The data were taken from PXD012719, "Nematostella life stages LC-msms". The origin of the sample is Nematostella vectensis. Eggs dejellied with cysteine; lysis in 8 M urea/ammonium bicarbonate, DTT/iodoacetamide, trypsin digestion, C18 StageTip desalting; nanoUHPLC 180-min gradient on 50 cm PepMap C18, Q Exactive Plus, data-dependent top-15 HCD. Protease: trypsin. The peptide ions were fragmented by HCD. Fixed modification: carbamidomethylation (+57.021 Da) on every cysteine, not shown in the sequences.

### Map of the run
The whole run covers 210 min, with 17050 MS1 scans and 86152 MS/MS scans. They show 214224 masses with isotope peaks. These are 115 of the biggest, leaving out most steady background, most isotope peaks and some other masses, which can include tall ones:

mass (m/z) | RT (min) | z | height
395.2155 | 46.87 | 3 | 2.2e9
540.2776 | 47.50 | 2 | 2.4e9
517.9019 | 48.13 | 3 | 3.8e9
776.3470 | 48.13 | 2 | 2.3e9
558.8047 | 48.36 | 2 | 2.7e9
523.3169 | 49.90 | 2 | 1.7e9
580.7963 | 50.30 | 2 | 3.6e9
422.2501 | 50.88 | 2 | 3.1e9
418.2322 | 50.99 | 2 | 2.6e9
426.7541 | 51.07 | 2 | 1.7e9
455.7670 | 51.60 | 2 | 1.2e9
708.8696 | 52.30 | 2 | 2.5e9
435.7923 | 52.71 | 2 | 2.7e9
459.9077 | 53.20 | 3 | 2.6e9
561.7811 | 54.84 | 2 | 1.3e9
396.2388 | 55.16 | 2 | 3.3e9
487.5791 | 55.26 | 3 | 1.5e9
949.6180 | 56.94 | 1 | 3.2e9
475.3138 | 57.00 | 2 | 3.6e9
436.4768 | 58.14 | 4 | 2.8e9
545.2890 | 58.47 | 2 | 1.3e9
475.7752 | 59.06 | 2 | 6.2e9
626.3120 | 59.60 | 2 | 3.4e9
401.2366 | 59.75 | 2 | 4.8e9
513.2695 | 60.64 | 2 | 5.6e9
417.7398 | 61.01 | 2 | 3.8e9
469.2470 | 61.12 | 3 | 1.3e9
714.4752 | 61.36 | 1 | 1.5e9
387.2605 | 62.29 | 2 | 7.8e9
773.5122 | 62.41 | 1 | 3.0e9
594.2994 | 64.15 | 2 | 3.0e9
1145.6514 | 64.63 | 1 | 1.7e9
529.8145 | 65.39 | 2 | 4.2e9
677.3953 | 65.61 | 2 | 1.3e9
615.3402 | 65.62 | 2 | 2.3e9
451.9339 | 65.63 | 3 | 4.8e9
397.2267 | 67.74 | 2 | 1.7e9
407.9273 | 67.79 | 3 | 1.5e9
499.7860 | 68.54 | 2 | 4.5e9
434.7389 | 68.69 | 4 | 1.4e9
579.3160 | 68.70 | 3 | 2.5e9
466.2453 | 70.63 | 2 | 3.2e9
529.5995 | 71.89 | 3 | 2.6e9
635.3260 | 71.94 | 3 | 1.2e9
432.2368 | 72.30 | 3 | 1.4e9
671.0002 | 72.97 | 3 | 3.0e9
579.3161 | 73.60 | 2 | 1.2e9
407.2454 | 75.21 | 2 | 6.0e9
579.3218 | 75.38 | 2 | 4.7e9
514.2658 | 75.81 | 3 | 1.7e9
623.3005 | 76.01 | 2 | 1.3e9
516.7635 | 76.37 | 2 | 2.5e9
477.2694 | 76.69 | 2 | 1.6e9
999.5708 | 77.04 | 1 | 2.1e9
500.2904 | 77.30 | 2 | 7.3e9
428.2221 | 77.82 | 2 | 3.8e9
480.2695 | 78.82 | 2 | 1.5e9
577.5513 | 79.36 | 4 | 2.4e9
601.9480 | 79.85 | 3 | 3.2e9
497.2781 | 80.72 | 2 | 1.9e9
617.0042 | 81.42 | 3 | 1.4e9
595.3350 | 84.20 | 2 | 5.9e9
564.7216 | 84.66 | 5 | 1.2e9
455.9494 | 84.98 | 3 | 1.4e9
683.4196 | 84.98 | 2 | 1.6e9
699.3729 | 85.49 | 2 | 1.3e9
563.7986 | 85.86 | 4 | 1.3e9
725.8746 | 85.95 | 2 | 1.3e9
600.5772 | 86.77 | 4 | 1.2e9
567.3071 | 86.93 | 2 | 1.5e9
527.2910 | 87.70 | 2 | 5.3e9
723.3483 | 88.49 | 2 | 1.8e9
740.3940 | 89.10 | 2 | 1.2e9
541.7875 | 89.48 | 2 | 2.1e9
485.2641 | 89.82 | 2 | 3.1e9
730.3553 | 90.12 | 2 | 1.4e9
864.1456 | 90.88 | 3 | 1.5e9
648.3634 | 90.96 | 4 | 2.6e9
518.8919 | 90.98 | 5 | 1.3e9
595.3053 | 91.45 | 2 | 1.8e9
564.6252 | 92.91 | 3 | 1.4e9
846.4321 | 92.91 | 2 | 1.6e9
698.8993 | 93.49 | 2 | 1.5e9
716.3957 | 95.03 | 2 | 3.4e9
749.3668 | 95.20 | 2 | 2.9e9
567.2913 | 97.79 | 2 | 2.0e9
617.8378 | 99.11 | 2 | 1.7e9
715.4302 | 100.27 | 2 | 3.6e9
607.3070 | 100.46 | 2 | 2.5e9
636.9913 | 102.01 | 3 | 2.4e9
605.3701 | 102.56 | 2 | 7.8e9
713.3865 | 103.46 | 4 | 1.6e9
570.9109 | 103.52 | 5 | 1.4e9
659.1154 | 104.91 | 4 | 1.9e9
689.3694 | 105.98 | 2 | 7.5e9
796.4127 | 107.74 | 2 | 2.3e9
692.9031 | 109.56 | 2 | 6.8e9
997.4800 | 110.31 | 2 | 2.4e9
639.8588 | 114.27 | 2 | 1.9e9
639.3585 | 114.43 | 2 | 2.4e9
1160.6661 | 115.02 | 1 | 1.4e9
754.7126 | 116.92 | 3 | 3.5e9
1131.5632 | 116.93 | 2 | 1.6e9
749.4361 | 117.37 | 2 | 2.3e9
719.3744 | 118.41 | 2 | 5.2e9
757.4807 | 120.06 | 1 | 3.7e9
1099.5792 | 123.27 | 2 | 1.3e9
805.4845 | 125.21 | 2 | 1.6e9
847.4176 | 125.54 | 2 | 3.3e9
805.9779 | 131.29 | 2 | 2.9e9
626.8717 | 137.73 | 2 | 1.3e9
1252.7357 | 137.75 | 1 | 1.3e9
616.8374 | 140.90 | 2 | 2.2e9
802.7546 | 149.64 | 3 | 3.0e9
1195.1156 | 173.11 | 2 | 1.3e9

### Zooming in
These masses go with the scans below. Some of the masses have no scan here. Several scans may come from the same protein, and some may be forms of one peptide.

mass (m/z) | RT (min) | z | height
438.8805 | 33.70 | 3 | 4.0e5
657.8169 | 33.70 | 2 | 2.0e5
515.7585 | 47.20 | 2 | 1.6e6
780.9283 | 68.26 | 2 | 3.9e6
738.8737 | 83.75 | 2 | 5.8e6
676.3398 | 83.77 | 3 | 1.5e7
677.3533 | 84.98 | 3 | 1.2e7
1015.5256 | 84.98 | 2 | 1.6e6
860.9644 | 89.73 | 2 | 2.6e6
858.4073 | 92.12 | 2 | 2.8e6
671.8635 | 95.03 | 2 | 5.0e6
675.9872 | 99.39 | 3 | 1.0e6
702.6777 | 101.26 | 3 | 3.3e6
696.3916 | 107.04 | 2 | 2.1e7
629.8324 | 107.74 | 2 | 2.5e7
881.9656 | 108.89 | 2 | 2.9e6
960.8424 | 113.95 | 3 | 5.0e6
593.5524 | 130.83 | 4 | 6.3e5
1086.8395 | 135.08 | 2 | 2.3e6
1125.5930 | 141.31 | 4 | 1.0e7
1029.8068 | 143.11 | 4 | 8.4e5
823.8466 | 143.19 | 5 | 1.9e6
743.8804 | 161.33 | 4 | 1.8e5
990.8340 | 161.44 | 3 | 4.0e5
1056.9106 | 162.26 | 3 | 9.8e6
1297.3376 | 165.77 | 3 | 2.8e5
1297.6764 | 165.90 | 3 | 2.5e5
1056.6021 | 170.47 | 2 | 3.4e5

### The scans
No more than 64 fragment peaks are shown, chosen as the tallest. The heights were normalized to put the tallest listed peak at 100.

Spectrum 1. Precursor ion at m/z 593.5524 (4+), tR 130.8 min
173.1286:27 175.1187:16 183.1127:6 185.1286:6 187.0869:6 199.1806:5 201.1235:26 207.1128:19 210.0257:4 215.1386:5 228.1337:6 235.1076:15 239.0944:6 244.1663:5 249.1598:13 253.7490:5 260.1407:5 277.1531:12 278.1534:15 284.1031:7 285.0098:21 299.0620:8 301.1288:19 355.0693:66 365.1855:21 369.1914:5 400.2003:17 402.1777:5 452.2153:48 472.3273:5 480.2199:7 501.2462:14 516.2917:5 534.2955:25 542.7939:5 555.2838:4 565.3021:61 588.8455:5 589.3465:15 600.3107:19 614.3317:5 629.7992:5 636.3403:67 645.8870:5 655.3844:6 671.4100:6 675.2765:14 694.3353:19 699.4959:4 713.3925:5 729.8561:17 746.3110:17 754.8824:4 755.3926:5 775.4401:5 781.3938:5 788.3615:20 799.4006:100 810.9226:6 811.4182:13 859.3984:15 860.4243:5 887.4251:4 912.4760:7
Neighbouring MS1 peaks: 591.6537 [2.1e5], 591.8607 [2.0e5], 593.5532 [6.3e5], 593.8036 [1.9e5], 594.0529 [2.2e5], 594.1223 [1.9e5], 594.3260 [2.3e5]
Sequences that fit:
- VTWNVIKENMGDAIYALSSMK selected as M+1 (0.99)
Source protein: H(+)-transporting two-sector ATPase (NEMVEDRAFT_v1g246966, A7SRN1)
Ion assignments:
278.1534 → y2
365.1855 → y3
452.2153 → y4
565.3021 → y5
636.3403 → y6
799.4006 → y7
400.2003 → y7^2
912.4760 → y8
201.1235 → b2
501.2462 → b4
600.3107 → b5
713.3925 → b6
542.7939 → b9^2
694.3353 → b12^2
729.8561 → b13^2
260.1407 → y2-H2O
781.3938 → y7-H2O
183.1127 → b2-H2O
369.1914 → b3-H2O
173.1286 → a2
185.1286 → int AI
207.1128 → int YA-CO
235.1076 → int YA
249.1598 → int IY-CO
277.1531 → int IY
301.1288 → int WN
402.1777 → int TWN

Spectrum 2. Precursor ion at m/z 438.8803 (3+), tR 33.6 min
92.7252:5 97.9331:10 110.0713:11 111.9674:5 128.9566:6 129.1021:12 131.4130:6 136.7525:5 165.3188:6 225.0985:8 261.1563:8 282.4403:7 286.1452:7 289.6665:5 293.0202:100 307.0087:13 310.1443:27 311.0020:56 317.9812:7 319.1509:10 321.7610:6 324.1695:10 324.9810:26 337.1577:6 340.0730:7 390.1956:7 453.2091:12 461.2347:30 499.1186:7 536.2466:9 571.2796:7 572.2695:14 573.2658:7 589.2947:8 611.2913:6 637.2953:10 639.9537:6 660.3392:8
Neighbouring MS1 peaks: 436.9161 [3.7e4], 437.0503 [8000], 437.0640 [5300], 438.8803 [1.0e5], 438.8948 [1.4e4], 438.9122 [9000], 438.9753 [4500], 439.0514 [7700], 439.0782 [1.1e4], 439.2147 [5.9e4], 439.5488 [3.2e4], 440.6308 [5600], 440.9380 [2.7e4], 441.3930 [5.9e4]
Sequences that fit:
- HSVETTAQAENK (0.99)
Source protein: H(+)-transporting two-sector ATPase (NEMVEDRAFT_v1g246966, A7SRN1)
Ion assignments:
261.1563 → y2
390.1956 → y3
461.2347 → y4
589.2947 → y5
660.3392 → y6
225.0985 → b2
324.1695 → b3
453.2091 → b4
129.1021 → y1-H2O
571.2796 → y5-H2O
572.2695 → y5-NH3
286.1452 → y5-H2O^2
536.2466 → b5-H2O
637.2953 → b6-H2O
319.1509 → b6-H2O^2
110.0713 → imm. H

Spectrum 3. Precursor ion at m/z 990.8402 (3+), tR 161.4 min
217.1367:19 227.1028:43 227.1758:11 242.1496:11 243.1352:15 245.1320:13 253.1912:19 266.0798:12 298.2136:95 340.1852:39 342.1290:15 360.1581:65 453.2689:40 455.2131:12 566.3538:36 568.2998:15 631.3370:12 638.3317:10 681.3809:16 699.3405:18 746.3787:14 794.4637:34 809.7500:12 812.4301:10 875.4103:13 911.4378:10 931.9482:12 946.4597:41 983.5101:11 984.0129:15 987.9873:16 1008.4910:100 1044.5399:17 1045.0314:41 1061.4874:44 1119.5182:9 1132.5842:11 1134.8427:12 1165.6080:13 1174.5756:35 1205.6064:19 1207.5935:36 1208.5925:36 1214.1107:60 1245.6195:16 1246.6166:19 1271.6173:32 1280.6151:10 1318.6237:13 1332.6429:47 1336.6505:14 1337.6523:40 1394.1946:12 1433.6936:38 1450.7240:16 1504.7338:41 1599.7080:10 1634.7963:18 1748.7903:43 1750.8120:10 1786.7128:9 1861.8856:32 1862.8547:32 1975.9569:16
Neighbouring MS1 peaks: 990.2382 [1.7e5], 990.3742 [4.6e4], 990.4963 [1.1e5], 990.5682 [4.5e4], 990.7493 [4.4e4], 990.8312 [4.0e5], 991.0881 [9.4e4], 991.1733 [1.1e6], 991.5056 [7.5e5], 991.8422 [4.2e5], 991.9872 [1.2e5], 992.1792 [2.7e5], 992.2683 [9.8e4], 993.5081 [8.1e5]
Sequences that fit:
- ALLMDPEILLLDEATSALDAESEHFVK (0.99)
Source protein: Uncharacterized protein (NEMVEDRAFT_v1g206043, A7S348)
Ion assignments:
746.3787 → y6
875.4103 → y7
946.4597 → y8
1061.4874 → y9
1174.5756 → y10
1245.6195 → y11
1332.6429 → y12
1433.6936 → y13
1504.7338 → y14
1748.7903 → y16
1861.8856 → y17
987.9873 → y18^2
1044.5399 → y19^2
1165.6080 → y21^2
1214.1107 → y22^2
1271.6173 → y23^2
298.2136 → b3
1205.6064 → y22-NH3^2
1280.6151 → b24-H2O^2
340.1852 → int PEI
342.1290 → int DPE
360.1581 → int LMD
453.2689 → int PEIL
455.2131 → int DPEI
566.3538 → int PEILL
1246.6166 → y11 isotope

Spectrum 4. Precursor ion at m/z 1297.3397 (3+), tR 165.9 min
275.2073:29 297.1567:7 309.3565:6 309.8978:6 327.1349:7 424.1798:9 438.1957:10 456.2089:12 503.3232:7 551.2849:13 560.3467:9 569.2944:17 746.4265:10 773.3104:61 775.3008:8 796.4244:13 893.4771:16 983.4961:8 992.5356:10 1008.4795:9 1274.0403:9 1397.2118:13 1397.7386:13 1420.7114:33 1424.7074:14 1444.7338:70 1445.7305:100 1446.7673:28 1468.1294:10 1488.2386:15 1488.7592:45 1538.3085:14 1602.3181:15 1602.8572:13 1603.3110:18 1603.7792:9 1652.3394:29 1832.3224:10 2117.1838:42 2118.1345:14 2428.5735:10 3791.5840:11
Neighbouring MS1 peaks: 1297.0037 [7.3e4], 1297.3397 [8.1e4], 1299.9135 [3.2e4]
Sequences that fit:
- EGSVTIVGAVSPPGGDFSDPVTSATLN[+0.9840]IVQVFWGLDKK selected as M+1 (0.45)
- EGSVTIVGAVSPPGGDFSDPVTSATLNIVQ[+0.9840]VFWGLDKK selected as M+1 (0.10)
- EGSVTIVGAVSPPGGDFSDPVTSATLNIVQVFWGLDKK selected as M+2 (0.05)
A deamidated peptide is hard to tell from a heavier isotope of the unmodified one.
Source protein: H(+)-transporting two-sector ATPase (NEMVEDRAFT_v1g246966, A7SRN1), if the peptide is right
Ion assignments, assuming the first:
275.2073 → y2
503.3232 → y4
560.3467 → y5
746.4265 → y6
893.4771 → y7
2117.1838 → y19
1488.7592 → y28^2
1538.3085 → y29^2
1602.3181 → y31^2
456.2089 → b5-H2O
569.2944 → b6-H2O
796.4244 → b9-H2O
327.1349 → int PGGD

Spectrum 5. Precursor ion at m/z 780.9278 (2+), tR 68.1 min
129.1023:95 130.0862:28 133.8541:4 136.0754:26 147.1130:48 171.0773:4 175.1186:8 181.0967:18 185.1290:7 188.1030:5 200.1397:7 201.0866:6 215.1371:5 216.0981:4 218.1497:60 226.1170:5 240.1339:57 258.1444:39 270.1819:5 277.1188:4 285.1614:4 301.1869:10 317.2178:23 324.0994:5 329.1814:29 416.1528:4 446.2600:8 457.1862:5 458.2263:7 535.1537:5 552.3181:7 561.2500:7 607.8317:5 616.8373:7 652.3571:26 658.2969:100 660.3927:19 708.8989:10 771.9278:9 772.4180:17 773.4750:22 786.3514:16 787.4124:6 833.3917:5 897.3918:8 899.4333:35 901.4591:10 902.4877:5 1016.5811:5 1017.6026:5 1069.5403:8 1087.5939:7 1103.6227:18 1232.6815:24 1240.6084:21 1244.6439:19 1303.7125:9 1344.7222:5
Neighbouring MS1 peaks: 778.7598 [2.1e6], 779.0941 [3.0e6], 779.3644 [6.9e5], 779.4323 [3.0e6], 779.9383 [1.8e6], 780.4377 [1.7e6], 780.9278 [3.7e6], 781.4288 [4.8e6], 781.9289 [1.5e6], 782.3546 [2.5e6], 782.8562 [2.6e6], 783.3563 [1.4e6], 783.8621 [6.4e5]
Sequences that fit:
- GSLAESDKITLEVAK (0.99)
Source protein: H(+)-transporting two-sector ATPase (NEMVEDRAFT_v1g246966, A7SRN1)
Ion assignments:
147.1130 → y1
218.1497 → y2
317.2178 → y3
446.2600 → y4
660.3927 → y6
773.4750 → y7
1103.6227 → y10
552.3181 → y10^2
1232.6815 → y11
616.8373 → y11^2
1303.7125 → y12
652.3571 → y12^2
708.8989 → y13^2
258.1444 → b3
329.1814 → b4
458.2263 → b5
901.4591 → b9
1244.6439 → b12
129.1023 → y1-H2O
130.0862 → y1-NH3
200.1397 → y2-H2O
607.8317 → y11-H2O^2
240.1339 → b3-H2O
301.1869 → a4
771.9278 → parent-H2O^2
772.4180 → parent-NH3^2
185.1290 → int LA
201.0866 → int AE
215.1371 → int IT

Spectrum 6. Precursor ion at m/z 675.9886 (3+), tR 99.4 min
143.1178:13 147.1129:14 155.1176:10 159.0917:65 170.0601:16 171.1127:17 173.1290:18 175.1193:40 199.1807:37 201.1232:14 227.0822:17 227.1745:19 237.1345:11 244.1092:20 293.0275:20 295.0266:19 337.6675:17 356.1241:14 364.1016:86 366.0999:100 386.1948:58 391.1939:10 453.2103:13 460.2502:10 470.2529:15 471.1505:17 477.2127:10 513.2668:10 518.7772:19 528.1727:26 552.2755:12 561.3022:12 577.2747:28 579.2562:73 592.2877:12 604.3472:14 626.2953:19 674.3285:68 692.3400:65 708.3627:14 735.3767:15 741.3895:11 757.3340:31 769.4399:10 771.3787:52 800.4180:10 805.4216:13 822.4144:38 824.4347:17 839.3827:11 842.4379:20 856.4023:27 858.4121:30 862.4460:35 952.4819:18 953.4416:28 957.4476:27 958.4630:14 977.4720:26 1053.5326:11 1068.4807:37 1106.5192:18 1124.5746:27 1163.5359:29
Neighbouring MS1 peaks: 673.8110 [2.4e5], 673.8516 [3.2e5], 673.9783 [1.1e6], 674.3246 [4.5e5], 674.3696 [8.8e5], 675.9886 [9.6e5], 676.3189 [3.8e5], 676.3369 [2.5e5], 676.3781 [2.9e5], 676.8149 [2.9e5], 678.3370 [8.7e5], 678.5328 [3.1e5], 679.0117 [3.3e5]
Sequences that fit:
- QQSHLFDNVTVMANYMK (0.90)
Source protein: 5'-nucleotidase (NEMVEDRAFT_v1g116849, A7SFU1)
Ion assignments:
147.1129 → y1
626.2953 → y5
757.3340 → y6
957.4476 → y8
856.4023 → b7
577.2747 → b5-NH3
477.2127 → b8-NH3^2

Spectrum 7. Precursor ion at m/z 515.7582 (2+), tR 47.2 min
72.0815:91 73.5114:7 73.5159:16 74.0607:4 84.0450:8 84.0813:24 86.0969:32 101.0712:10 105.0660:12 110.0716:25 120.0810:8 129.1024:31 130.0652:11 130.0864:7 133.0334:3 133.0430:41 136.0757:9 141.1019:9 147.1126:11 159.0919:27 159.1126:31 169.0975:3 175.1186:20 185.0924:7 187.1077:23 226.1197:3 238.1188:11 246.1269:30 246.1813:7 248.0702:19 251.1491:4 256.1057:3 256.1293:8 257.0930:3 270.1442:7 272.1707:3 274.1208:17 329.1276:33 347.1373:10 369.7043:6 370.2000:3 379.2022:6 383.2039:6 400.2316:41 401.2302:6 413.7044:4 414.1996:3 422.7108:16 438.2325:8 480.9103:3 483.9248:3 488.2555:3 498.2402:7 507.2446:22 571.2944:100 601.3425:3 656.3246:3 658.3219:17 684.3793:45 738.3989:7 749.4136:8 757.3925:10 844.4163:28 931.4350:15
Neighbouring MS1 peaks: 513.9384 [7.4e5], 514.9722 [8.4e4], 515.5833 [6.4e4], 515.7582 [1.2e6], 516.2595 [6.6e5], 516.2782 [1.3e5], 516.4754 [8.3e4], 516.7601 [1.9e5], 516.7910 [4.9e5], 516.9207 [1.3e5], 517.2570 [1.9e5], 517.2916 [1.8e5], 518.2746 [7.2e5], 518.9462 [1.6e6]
Sequences that fit:
- VSCLGNPQR (0.99)
Source protein: H(+)-transporting two-sector ATPase (NEMVEDRAFT_v1g246966, A7SRN1)
Ion assignments:
175.1186 → y1
400.2316 → y3
571.2944 → y5
684.3793 → y6
844.4163 → y7
422.7108 → y7^2
931.4350 → y8
187.1077 → b2
347.1373 → b3
383.2039 → y3-NH3
414.1996 → y7-NH3^2
169.0975 → b2-H2O
329.1276 → b3-H2O
159.1126 → a2
507.2446 → parent-NH3^2
226.1197 → int PQ
246.1269 → int CL-CO
248.0702 → int SC
274.1208 → int CL
72.0815 → imm. V
84.0450 → imm. Q-NH3
86.0969 → imm. L/I
101.0712 → imm. Q
133.0430 → imm. C(cam)

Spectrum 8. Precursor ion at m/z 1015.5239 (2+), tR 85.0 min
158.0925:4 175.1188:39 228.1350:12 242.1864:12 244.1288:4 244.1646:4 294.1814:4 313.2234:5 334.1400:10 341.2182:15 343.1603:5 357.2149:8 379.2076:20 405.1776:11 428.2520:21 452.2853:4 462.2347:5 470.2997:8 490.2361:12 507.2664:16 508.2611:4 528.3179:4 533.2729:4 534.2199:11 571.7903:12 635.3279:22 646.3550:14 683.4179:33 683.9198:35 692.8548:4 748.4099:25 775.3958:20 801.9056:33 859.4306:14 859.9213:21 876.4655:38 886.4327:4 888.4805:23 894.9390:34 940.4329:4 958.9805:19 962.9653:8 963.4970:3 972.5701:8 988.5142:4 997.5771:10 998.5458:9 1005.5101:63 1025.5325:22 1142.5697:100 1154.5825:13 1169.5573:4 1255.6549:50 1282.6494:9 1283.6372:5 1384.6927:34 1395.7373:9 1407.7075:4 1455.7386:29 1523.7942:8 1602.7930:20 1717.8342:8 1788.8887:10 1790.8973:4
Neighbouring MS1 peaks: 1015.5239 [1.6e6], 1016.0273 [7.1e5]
Sequences that fit:
- IKADFAELHEQLQQGFR (0.99)
Source protein: H(+)-transporting two-sector ATPase (NEMVEDRAFT_v1g246966, A7SRN1)
Ion assignments:
175.1188 → y1
379.2076 → y3
507.2664 → y4
635.3279 → y5
748.4099 → y6
876.4655 → y7
1005.5101 → y8
1142.5697 → y9
571.7903 → y9^2
1255.6549 → y10
1384.6927 → y11
692.8548 → y11^2
1455.7386 → y12
1602.7930 → y13
801.9056 → y13^2
1717.8342 → y14
859.4306 → y14^2
1788.8887 → y15
894.9390 → y15^2
958.9805 → y16^2
242.1864 → b2
313.2234 → b3
428.2520 → b4
646.3550 → b6
775.3958 → b7
888.4805 → b8
1025.5325 → b9
1154.5825 → b10
1282.6494 → b11
1395.7373 → b12
1523.7942 → b13
158.0925 → y1-NH3
490.2361 → y4-NH3
886.4327 → y15-NH3^2
334.1400 → int ADF
405.1776 → int ADFA
462.2347 → int KADF

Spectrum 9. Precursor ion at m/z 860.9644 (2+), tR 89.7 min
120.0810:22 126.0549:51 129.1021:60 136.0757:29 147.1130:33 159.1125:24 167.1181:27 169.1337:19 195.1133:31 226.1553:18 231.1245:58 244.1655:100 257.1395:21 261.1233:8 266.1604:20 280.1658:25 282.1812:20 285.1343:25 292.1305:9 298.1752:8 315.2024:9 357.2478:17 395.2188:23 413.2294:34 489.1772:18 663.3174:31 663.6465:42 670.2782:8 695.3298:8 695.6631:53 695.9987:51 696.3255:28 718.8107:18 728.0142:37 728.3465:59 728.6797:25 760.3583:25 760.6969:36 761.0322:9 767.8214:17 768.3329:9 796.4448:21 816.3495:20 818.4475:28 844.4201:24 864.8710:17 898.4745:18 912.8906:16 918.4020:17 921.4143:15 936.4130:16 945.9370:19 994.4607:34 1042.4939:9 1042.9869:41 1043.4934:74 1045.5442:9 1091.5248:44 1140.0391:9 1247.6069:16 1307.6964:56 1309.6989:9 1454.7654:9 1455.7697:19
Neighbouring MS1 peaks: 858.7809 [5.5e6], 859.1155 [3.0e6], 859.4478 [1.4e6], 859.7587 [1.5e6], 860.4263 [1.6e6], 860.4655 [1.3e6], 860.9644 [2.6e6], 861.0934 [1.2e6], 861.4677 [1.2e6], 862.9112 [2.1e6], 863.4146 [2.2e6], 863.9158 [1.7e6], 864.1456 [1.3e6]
Sequences that fit:
- KHFPSINWLISYSK selected as M+1 (0.35)
Source protein: H(+)-transporting two-sector ATPase (NEMVEDRAFT_v1g246966, A7SRN1), if the peptide is right
Ion assignments:
147.1130 → y1
1307.6964 → y11
1454.7654 → y12
266.1604 → b2
413.2294 → b3
129.1021 → y1-H2O
395.2188 → b3-H2O
120.0810 → imm. F
136.0757 → imm. Y
1455.7697 → y12 isotope

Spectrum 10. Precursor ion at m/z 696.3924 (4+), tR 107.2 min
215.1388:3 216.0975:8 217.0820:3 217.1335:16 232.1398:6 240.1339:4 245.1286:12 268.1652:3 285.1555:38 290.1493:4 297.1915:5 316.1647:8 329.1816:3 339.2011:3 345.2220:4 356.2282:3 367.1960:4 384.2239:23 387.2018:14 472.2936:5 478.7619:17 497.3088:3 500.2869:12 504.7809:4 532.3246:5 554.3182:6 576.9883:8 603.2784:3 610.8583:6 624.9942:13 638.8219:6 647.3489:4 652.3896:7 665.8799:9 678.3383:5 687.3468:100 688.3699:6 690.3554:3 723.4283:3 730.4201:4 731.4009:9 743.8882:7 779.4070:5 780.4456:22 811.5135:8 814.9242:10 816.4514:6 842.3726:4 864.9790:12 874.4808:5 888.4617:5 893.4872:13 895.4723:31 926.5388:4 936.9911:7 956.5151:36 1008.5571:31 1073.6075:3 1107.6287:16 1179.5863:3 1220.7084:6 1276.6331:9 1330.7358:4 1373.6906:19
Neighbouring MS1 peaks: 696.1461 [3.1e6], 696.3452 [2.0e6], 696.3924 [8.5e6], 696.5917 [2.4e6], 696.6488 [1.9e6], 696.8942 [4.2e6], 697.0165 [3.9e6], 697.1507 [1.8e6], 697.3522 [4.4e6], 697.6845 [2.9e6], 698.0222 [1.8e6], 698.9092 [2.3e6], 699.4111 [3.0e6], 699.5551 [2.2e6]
Sequences that fit:
- TKKPLSVELGPGIMGSIFDGIQRPLK selected as M+1 (0.90)
Source protein: H(+)-transporting two-sector ATPase (NEMVEDRAFT_v1g246966, A7SRN1)
Ion assignments:
811.5135 → y7
926.5388 → y8
1073.6075 → y9
1330.7358 → y12
665.8799 → y12^2
731.4009 → y13^2
816.4514 → y15^2
864.9790 → y16^2
576.9883 → y16^3
893.4872 → y17^2
652.3896 → b13-NH3^2

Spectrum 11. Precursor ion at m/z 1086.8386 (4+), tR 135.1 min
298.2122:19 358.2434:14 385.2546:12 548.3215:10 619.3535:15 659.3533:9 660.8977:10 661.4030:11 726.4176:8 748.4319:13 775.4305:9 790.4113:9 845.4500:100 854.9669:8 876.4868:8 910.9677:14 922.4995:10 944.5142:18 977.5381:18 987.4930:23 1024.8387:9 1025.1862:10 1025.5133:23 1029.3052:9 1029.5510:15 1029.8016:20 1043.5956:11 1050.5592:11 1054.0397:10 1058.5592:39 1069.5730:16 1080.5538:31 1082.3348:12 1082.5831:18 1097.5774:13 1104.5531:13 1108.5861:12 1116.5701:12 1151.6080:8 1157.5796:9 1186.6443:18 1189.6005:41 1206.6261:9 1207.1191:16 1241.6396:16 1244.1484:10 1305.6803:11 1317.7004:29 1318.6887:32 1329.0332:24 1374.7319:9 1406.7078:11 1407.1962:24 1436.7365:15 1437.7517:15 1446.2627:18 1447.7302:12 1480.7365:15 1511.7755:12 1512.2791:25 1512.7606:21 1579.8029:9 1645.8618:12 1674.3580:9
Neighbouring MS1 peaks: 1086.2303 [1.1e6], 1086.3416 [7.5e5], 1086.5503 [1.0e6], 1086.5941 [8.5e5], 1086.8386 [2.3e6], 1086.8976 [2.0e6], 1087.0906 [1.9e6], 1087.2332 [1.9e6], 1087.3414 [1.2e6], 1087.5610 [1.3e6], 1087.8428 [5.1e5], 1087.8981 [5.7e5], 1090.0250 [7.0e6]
Sequences that fit:
- TKKPLSVELGPGIMGSIFDGIQRPLKDINEMTQSIYIPR selected as M+2 (0.90)
Source protein: H(+)-transporting two-sector ATPase (NEMVEDRAFT_v1g246966, A7SRN1)
Ion assignments:
385.2546 → y3
548.3215 → y4
661.4030 → y5
748.4319 → y6
876.4868 → y7
977.5381 → y8
1108.5861 → y9
1579.8029 → y13
910.9677 → y15^2
1186.6443 → y20^2
1244.1484 → y21^2
1317.7004 → y22^2
1446.2627 → y25^2
1511.7755 → y26^2
1329.0332 → y36^3
358.2434 → b3
660.8977 → b13^2
726.4176 → b14^2
619.3535 → b18^3
1447.7302 → y12-NH3
845.4500 → y14-H2O^2
1437.7517 → y25-NH3^2
1512.2791 → y26^2 isotope

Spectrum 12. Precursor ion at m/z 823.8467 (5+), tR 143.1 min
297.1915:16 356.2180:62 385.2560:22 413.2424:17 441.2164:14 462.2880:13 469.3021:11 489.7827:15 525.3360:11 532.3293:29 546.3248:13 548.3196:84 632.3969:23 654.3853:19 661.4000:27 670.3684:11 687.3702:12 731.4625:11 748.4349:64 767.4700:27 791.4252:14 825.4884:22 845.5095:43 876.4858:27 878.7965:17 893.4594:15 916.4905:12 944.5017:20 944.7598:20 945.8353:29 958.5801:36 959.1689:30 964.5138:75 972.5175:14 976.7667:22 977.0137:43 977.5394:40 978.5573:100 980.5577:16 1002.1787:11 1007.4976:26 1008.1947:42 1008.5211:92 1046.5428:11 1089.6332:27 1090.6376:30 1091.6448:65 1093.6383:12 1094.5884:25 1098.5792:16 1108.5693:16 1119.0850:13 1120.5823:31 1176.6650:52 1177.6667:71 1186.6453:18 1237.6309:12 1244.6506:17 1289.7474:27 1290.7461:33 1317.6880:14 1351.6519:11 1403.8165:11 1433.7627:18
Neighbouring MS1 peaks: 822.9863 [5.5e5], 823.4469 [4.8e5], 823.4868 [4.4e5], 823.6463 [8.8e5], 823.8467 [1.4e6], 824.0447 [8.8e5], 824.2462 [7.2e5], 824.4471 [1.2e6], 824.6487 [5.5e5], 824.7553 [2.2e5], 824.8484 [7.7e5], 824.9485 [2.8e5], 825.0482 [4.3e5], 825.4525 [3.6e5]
Sequences that fit:
- KPLSVELGPGIMGSIFDGIQRPLKDINEMTQSIYIPR selected as M+2 (0.98)
Source protein: H(+)-transporting two-sector ATPase (NEMVEDRAFT_v1g246966, A7SRN1)
Ion assignments:
385.2560 → y3
548.3196 → y4
661.4000 → y5
748.4349 → y6
876.4858 → y7
977.5394 → y8
1108.5693 → y9
1237.6309 → y10
1351.6519 → y11
1186.6453 → y20^2
791.4252 → y20^3
1317.6880 → y22^2
878.7965 → y22^3
916.4905 → y23^3
964.5138 → y25^3
1008.1947 → y26^3
525.3360 → b5
654.3853 → b6
767.4700 → b7
978.5573 → b10
489.7827 → b10^2
1091.6448 → b11
546.3248 → b11^2
1098.5792 → b21^2
1008.5211 → y26^3 isotope

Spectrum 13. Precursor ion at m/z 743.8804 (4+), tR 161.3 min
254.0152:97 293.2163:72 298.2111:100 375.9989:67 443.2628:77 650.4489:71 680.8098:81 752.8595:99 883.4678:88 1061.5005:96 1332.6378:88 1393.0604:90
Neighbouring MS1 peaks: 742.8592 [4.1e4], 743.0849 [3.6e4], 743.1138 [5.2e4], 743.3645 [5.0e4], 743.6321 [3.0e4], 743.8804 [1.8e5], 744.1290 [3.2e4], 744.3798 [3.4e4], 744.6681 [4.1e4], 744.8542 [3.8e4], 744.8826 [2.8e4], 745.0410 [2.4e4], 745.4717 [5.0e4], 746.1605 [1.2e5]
Sequences that fit:
- ALLMDPEILLLDEATSALDAESEHFVK selected as M+2 (0.60)
Source protein: Uncharacterized protein (NEMVEDRAFT_v1g206043, A7S348), if the peptide is right
Ion assignments:
1061.5005 → y9
1332.6378 → y12
752.8595 → y14^2
298.2111 → b3
883.4678 → b8

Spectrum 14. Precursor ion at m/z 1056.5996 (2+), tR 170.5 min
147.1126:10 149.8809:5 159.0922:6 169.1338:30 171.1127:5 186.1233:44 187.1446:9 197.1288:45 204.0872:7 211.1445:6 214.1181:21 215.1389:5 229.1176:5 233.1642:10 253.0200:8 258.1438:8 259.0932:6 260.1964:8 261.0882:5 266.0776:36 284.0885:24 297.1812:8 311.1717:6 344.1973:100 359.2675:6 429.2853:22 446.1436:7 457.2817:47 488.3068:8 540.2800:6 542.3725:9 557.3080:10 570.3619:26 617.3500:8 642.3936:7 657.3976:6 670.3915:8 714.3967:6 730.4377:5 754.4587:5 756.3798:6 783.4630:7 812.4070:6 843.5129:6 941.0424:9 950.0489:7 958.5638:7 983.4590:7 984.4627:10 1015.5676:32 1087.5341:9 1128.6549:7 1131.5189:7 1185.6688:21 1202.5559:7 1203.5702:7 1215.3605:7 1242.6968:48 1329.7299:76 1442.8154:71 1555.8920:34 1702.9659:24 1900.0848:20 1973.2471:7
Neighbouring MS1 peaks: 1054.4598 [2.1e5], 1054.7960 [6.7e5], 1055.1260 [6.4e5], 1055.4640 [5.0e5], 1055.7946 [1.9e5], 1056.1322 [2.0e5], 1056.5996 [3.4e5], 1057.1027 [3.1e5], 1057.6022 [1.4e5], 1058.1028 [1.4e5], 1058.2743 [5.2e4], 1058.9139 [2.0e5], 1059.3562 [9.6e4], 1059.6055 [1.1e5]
Sequences that fit:
- NVPVFILSGGLGDIIEEVIK (0.99)
Source protein: 5'-nucleotidase (NEMVEDRAFT_v1g116849, A7SFU1)
Ion assignments:
147.1126 → y1
260.1964 → y2
359.2675 → y3
488.3068 → y4
617.3500 → y5
730.4377 → y6
843.5129 → y7
1015.5676 → y9
1128.6549 → y10
1185.6688 → y11
1242.6968 → y12
1329.7299 → y13
1442.8154 → y14
1555.8920 → y15
1702.9659 → y16
950.0489 → y18^2
214.1181 → b2
311.1717 → b3
557.3080 → b5
670.3915 → b6
941.0424 → y18-H2O^2
540.2800 → b5-NH3
186.1233 → a2
642.3936 → a6
169.1338 → int VP-CO
171.1127 → int GL
197.1288 → int VP
229.1176 → int DI
258.1438 → int LSG
259.0932 → int EE
344.1973 → int PVF
457.2817 → int PVFI
570.3619 → int PVFIL
657.3976 → int PVFILS

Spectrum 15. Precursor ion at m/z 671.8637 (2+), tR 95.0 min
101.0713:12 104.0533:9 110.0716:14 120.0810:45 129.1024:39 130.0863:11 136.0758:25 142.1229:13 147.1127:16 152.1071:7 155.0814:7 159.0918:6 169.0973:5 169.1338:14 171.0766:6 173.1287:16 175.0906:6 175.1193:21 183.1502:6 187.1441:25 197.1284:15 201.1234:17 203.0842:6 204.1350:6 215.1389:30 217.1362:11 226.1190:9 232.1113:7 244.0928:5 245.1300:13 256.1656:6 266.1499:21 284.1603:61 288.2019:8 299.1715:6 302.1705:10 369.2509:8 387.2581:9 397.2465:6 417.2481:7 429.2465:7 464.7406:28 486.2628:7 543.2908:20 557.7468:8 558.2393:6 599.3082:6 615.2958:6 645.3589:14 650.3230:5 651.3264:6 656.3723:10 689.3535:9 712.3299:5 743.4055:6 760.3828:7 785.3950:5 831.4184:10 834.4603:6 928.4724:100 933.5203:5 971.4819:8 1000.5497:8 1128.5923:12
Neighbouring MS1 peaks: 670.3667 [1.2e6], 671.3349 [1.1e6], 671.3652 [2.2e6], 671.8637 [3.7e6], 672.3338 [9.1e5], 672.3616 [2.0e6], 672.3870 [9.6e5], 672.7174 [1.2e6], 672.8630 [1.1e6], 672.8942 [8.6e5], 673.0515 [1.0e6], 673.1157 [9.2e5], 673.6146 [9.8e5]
Sequences that fit:
- LTSLPADLDELR (0.99)
Source protein: E3 ubiquitin-protein ligase LRSAM1 (NEMVEDRAFT_v1g241634, A7RYU6)
Ion assignments:
175.1193 → y1
288.2019 → y2
417.2481 → y3
645.3589 → y5
760.3828 → y6
831.4184 → y7
928.4724 → y8
464.7406 → y8^2
1128.5923 → y10
215.1389 → b2
302.1705 → b3
197.1284 → b2-H2O
284.1603 → b3-H2O
397.2465 → b4-H2O
187.1441 → a2
169.0973 → int PA
173.1287 → int SL-CO
201.1234 → int SL

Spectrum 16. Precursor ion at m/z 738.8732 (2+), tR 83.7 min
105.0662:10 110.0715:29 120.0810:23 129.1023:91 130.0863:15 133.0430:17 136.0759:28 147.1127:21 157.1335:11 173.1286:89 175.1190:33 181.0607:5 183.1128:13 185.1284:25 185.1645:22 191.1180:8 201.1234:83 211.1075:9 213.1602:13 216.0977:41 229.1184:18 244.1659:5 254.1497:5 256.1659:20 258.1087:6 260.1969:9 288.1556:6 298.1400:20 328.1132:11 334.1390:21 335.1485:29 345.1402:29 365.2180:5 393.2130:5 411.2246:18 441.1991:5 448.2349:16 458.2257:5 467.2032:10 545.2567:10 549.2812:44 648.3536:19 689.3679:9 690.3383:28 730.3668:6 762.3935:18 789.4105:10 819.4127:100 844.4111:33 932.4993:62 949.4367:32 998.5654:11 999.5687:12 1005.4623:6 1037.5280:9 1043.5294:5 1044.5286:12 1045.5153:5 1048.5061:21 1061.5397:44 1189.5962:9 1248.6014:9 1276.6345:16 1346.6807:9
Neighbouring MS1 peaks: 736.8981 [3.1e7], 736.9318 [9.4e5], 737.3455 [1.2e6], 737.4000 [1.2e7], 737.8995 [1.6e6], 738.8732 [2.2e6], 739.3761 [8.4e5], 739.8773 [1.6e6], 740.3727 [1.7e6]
Sequences that fit:
- SLSQELGNVTICR (0.90)
Source protein: ATP-dependent (S)-NAD(P)H-hydrate dehydratase (v1g162096, A7RRZ8)
Ion assignments:
175.1190 → y1
335.1485 → y2
448.2349 → y3
549.2812 → y4
648.3536 → y5
762.3935 → y6
819.4127 → y7
932.4993 → y8
1061.5397 → y9
1189.5962 → y10
1276.6345 → y11
201.1234 → b2
288.1556 → b3
545.2567 → b5
1043.5294 → y9-H2O
183.1128 → b2-H2O
173.1286 → a2
730.3668 → parent-NH3^2
216.0977 → int SQ
258.1087 → int QE
345.1402 → int SQE
458.2257 → int LSQE
133.0430 → imm. C(cam)

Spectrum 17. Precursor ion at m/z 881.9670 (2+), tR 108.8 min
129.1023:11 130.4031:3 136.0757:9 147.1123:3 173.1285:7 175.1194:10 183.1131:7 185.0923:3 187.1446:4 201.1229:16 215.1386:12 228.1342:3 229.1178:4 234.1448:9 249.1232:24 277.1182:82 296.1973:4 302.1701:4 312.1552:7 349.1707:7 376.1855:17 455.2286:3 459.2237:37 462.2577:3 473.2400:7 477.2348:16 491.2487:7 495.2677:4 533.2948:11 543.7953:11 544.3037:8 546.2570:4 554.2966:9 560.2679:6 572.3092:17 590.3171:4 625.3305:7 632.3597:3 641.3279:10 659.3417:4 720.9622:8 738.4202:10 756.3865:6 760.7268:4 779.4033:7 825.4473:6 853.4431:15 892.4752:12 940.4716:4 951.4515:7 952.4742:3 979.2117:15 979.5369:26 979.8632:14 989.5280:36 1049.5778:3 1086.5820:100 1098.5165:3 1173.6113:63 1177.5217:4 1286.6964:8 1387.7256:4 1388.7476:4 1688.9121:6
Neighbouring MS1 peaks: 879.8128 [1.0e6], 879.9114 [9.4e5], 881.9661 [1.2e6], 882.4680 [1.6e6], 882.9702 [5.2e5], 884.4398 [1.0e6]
Sequences that fit:
- LDIMEKRISSGASVEK (0.30)
Source protein: Uncharacterized protein (NEMVEDRAFT_v1g242477, A7S2Y5), if the peptide is right
Ion assignments:
147.1123 → y1
462.2577 → y4
533.2948 → y5
590.3171 → y6
229.1178 → b2
473.2400 → b4
1086.5820 → b9
543.7953 → b9^2
1173.6113 → b10
1388.7476 → b13
129.1023 → y1-H2O
572.3092 → y6-H2O
659.3417 → y7-H2O
455.2286 → b4-H2O
201.1229 → a2

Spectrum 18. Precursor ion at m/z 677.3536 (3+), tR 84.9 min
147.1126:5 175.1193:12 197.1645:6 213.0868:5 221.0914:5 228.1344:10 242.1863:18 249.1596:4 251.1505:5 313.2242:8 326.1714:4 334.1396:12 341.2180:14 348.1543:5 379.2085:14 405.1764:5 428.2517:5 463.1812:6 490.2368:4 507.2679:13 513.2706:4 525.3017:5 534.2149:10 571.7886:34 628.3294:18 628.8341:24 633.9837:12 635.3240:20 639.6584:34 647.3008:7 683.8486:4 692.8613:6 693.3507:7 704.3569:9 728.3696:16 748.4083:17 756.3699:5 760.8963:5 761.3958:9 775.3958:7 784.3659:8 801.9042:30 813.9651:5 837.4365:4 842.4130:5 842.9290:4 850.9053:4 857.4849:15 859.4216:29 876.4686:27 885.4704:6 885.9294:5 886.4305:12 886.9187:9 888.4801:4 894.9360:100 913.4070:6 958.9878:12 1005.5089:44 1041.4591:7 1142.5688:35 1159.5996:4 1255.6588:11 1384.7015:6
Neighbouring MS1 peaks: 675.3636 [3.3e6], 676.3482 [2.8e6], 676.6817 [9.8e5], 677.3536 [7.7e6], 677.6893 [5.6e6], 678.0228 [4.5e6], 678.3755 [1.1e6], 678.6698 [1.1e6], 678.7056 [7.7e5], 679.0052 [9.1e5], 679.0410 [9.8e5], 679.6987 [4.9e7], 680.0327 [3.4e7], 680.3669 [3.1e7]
The same neutral mass as scan 8, at another charge and at about the same time. Recurring here: that scan's y9^2, y10, y11, y11^2, y13^2, y14^2, y15^2 and y16^2.
Sequences that fit:
- IKADFAELHEQLQQGFR (0.99)
Source protein: H(+)-transporting two-sector ATPase (NEMVEDRAFT_v1g246966, A7SRN1)
Ion assignments:
175.1193 → y1
379.2085 → y3
507.2679 → y4
635.3240 → y5
748.4083 → y6
876.4686 → y7
1005.5089 → y8
1142.5688 → y9
571.7886 → y9^2
1255.6588 → y10
628.3294 → y10^2
1384.7015 → y11
692.8613 → y11^2
728.3696 → y12^2
801.9042 → y13^2
859.4216 → y14^2
894.9360 → y15^2
958.9878 → y16^2
639.6584 → y16^3
242.1863 → b2
313.2242 → b3
428.2517 → b4
775.3958 → b7
888.4801 → b8
513.2706 → b9^2
490.2368 → y4-NH3
683.8486 → y11-H2O^2
850.9053 → y14-NH3^2
885.9294 → y15-H2O^2
886.4305 → y15-NH3^2
251.1505 → int LH
334.1396 → int ADF
348.1543 → int FAE
405.1764 → int ADFA
463.1812 → int DFAE
628.8341 → y10^2 isotope

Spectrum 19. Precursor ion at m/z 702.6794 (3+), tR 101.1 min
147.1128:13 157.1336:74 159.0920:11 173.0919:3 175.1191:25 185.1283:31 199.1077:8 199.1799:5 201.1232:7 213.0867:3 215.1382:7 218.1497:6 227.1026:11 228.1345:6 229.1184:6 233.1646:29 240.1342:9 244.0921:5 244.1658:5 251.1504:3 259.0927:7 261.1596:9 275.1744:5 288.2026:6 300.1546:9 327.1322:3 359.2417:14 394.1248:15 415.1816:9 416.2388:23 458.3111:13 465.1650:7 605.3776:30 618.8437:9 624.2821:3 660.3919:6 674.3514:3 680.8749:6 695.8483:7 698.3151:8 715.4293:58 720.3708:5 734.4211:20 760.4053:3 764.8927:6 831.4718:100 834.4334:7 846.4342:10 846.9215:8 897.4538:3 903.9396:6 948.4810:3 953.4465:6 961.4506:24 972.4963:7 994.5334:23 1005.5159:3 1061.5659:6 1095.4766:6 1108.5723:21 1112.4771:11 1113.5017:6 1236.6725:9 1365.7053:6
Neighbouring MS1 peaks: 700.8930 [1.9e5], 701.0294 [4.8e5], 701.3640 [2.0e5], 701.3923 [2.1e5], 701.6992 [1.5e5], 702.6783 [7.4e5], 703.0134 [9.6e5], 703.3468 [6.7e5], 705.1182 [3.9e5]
Sequences that fit:
- ALDDYYEKNYPEFVALR (0.99)
Source protein: H(+)-transporting two-sector ATPase (NEMVEDRAFT_v1g246966, A7SRN1)
Ion assignments:
175.1191 → y1
288.2026 → y2
359.2417 → y3
458.3111 → y4
605.3776 → y5
734.4211 → y6
831.4718 → y7
416.2388 → y7^2
994.5334 → y8
1108.5723 → y9
1236.6725 → y10
618.8437 → y10^2
1365.7053 → y11
764.8927 → y12^2
846.4342 → y13^2
903.9396 → y14^2
961.4506 → y15^2
185.1283 → b2
300.1546 → b3
415.1816 → b4
1112.4771 → b9
674.3514 → y11-H2O^2
157.1336 → a2
199.1077 → int PE-CO
201.1232 → int LD-CO
227.1026 → int PE
229.1184 → int LD
327.1322 → int YY
394.1248 → int DDY

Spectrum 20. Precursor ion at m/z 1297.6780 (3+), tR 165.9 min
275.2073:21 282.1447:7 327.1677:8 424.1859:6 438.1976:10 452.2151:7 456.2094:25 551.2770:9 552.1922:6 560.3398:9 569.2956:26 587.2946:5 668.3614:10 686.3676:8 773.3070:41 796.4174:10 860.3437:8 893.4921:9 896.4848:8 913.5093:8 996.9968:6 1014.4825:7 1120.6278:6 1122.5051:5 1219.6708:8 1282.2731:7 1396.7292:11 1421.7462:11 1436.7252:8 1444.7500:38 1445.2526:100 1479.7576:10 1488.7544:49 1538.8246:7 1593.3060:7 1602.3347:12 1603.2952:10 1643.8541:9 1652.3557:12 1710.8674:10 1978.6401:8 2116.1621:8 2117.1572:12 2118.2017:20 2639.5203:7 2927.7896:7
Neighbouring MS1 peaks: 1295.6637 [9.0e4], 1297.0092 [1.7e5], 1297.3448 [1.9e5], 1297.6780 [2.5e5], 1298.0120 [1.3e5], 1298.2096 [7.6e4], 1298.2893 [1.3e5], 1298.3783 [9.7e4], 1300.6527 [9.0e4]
Sequences that fit:
- EGSVTIVGAVSPPGGDFSDPVTSATLN[+0.9840]IVQVFWGLDKK selected as M+2 (0.85)
- EGSVTIVGAVSPPGGDFSDPVTSATLNIVQVFWGLDKK selected as M+3 (0.05)
A deamidated peptide is hard to tell from a heavier isotope of the unmodified one.
Source protein: H(+)-transporting two-sector ATPase (NEMVEDRAFT_v1g246966, A7SRN1)
Ion assignments, assuming the first:
275.2073 → y2
560.3398 → y5
893.4921 → y7
1120.6278 → y9
1219.6708 → y10
2117.1572 → y19
1396.7292 → y26^2
1445.2526 → y27^2
1488.7544 → y28^2
1602.3347 → y31^2
587.2946 → b6
686.3676 → b7
913.5093 → b10
1436.7252 → y27-NH3^2
1479.7576 → y28-H2O^2
1593.3060 → y31-H2O^2
456.2094 → b5-H2O
569.2956 → b6-H2O
668.3614 → b7-H2O
796.4174 → b9-H2O
282.1447 → int SPP
424.1859 → int PPGGD

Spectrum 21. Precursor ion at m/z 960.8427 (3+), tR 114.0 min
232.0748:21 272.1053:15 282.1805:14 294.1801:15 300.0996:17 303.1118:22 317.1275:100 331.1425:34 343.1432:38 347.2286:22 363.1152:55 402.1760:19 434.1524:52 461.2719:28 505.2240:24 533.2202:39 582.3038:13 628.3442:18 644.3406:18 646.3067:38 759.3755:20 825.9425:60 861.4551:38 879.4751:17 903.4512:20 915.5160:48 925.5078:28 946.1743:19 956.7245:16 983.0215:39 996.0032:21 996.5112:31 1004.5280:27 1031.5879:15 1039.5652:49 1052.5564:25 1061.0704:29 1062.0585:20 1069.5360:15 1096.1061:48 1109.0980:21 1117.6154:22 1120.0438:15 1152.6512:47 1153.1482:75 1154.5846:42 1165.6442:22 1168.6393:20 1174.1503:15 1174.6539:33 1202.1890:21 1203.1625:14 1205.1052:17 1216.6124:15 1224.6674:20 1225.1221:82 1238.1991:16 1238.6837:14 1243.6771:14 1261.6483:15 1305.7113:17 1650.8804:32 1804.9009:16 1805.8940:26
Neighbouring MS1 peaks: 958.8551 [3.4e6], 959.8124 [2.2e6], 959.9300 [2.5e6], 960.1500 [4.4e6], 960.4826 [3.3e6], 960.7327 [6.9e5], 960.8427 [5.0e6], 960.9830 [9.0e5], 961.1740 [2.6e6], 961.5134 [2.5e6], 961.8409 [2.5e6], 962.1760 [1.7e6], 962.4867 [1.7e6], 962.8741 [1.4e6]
Sequences that fit: unknown

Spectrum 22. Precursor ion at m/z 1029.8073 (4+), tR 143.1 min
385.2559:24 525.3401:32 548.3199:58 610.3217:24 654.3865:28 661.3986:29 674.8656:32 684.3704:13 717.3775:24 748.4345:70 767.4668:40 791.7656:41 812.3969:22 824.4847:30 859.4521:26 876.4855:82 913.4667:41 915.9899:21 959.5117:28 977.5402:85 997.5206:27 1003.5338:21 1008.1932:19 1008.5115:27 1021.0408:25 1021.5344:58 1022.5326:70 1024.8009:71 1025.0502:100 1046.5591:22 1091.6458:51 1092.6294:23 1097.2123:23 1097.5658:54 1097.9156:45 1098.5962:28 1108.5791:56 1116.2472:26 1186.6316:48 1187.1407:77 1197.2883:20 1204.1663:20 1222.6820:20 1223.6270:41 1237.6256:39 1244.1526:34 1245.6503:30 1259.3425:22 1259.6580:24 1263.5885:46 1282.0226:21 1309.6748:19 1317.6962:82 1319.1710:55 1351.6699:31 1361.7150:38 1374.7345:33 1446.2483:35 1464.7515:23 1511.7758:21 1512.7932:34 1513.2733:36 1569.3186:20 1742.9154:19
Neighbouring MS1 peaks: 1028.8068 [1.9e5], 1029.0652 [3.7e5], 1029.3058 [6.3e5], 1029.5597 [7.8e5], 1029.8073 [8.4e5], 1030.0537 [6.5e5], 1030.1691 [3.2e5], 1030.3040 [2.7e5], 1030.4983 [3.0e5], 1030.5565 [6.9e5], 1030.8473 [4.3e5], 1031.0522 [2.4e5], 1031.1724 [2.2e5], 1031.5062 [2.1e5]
Sequences that fit:
- KPLSVELGPGIMGSIFDGIQRPLKDINEMTQSIYIPR selected as M+3 (0.99)
Source protein: H(+)-transporting two-sector ATPase (NEMVEDRAFT_v1g246966, A7SRN1)
Ion assignments:
385.2559 → y3
548.3199 → y4
661.3986 → y5
748.4345 → y6
876.4855 → y7
977.5402 → y8
1108.5791 → y9
1237.6256 → y10
1351.6699 → y11
1464.7515 → y12
959.5117 → y16^2
1186.6316 → y20^2
1244.1526 → y21^2
1317.6962 → y22^2
1446.2483 → y25^2
1511.7758 → y26^2
1008.1932 → y26^3
1116.2472 → y30^3
525.3401 → b5
654.3865 → b6
767.4668 → b7
824.4847 → b8
1091.6458 → b11
1222.6820 → b12
1098.5962 → b21^2
674.8656 → b14-H2O^2
1024.8009 → parent-NH3^4
1025.0502 → parent-NH3^4 isotope
1187.1407 → y20^2 isotope

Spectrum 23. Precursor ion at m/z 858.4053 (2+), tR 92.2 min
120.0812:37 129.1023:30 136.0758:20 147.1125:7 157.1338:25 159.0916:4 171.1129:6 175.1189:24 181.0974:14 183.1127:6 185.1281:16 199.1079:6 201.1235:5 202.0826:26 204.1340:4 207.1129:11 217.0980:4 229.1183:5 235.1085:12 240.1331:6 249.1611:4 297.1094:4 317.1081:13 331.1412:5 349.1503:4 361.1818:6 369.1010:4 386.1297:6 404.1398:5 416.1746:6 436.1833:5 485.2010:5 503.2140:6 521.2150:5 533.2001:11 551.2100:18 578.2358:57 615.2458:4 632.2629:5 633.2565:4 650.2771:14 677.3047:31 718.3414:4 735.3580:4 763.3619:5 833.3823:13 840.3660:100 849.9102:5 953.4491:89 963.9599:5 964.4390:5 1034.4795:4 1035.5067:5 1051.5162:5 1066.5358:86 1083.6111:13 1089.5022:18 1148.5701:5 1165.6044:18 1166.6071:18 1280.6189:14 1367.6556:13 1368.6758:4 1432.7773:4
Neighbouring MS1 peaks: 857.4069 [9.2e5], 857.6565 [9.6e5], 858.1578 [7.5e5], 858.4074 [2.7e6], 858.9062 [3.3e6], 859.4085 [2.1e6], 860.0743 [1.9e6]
Sequences that fit:
- FSNSDVIIYVGCGER (0.99)
Source protein: H(+)-transporting two-sector ATPase (NEMVEDRAFT_v1g246966, A7SRN1)
Ion assignments:
175.1189 → y1
361.1818 → y3
521.2150 → y4
578.2358 → y5
677.3047 → y6
840.3660 → y7
953.4491 → y8
1066.5358 → y9
1165.6044 → y10
1280.6189 → y11
1367.6556 → y12
235.1085 → b2
349.1503 → b3
436.1833 → b4
551.2100 → b5
650.2771 → b6
763.3619 → b7
1148.5701 → y10-NH3
217.0980 → b2-H2O
331.1412 → b3-H2O
533.2001 → b5-H2O
632.2629 → b6-H2O
633.2565 → b6-NH3
207.1129 → a2
202.0826 → int SN
317.1081 → int NSD
404.1398 → int SNSD
416.1746 → int NSDV
120.0812 → imm. F
136.0758 → imm. Y
1166.6071 → y10 isotope

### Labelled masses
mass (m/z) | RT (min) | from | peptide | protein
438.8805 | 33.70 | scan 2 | HSVETTAQAENK | H(+)-transporting two-sector ATPase (A7SRN1)
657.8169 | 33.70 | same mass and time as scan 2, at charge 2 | HSVETTAQAENK | H(+)-transporting two-sector ATPase (A7SRN1)
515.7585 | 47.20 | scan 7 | VSCLGNPQR | H(+)-transporting two-sector ATPase (A7SRN1)
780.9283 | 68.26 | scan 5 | GSLAESDKITLEVAK | H(+)-transporting two-sector ATPase (A7SRN1)
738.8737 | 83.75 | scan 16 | SLSQELGNVTICR | v1g162096
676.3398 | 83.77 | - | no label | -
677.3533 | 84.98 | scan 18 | IKADFAELHEQLQQGFR | H(+)-transporting two-sector ATPase (A7SRN1)
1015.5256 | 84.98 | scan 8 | IKADFAELHEQLQQGFR | H(+)-transporting two-sector ATPase (A7SRN1)
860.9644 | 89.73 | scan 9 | KHFPSINWLISYSK selected as M+1 (only a guess) | H(+)-transporting two-sector ATPase (A7SRN1), if the peptide is right
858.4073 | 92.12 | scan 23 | FSNSDVIIYVGCGER | H(+)-transporting two-sector ATPase (A7SRN1)
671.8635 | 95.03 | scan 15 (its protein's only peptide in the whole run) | LTSLPADLDELR | E3 ubiquitin-protein ligase LRSAM1 (A7RYU6) (rests on one peptide)
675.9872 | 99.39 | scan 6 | QQSHLFDNVTVMANYMK | 5'-nucleotidase (A7SFU1)
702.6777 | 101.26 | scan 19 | ALDDYYEKNYPEFVALR | H(+)-transporting two-sector ATPase (A7SRN1)
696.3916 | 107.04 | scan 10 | TKKPLSVELGPGIMGSIFDGIQRPLK selected as M+1 | H(+)-transporting two-sector ATPase (A7SRN1)
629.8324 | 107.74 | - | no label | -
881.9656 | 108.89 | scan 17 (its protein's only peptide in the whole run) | LDIMEKRISSGASVEK (only a guess) | Uncharacterized protein (A7S2Y5), if the peptide is right (rests on one peptide)
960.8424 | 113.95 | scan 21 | no label | -
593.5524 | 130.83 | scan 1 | VTWNVIKENMGDAIYALSSMK selected as M+1 | H(+)-transporting two-sector ATPase (A7SRN1)
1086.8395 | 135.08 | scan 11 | TKKPLSVELGPGIMGSIFDGIQRPLKDINEMTQSIYIPR selected as M+2 | H(+)-transporting two-sector ATPase (A7SRN1)
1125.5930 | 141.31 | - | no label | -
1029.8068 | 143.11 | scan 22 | KPLSVELGPGIMGSIFDGIQRPLKDINEMTQSIYIPR selected as M+3 | H(+)-transporting two-sector ATPase (A7SRN1)
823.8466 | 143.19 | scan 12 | KPLSVELGPGIMGSIFDGIQRPLKDINEMTQSIYIPR selected as M+2 | H(+)-transporting two-sector ATPase (A7SRN1)
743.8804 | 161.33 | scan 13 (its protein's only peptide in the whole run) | ALLMDPEILLLDEATSALDAESEHFVK selected as M+2 (uncertain) | Uncharacterized protein (A7S348), if the peptide is right (rests on one peptide)
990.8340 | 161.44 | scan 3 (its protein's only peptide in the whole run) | ALLMDPEILLLDEATSALDAESEHFVK | Uncharacterized protein (A7S348) (rests on one peptide)
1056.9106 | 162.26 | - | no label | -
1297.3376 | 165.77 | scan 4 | EGSVTIVGAVSPPGGDFSDPVTSATLN[+0.9840]IVQVFWGLDKK selected as M+1 (only a guess) | H(+)-transporting two-sector ATPase (A7SRN1), if the peptide is right
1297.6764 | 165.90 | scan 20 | EGSVTIVGAVSPPGGDFSDPVTSATLN[+0.9840]IVQVFWGLDKK selected as M+2 | H(+)-transporting two-sector ATPase (A7SRN1)
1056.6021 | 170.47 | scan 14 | NVPVFILSGGLGDIIEEVIK | 5'-nucleotidase (A7SFU1)

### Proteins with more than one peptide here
- Scans 1, 2, 5, 7, 8, 10, 11, 12, 18, 19, 20, 22 and 23: 11 peptides of H(+)-transporting two-sector ATPase (NEMVEDRAFT_v1g246966, A7SRN1). These scans cover residues 81-119, 264-278, 390-436, 458-474, 497-511, 551-583 and 595-611 of its 615 residues. Scans 4 and 9 may belong here too.
- Scans 6 and 14: 2 peptides of 5'-nucleotidase (NEMVEDRAFT_v1g116849, A7SFU1). These scans cover residues 151-187 of its 293 residues.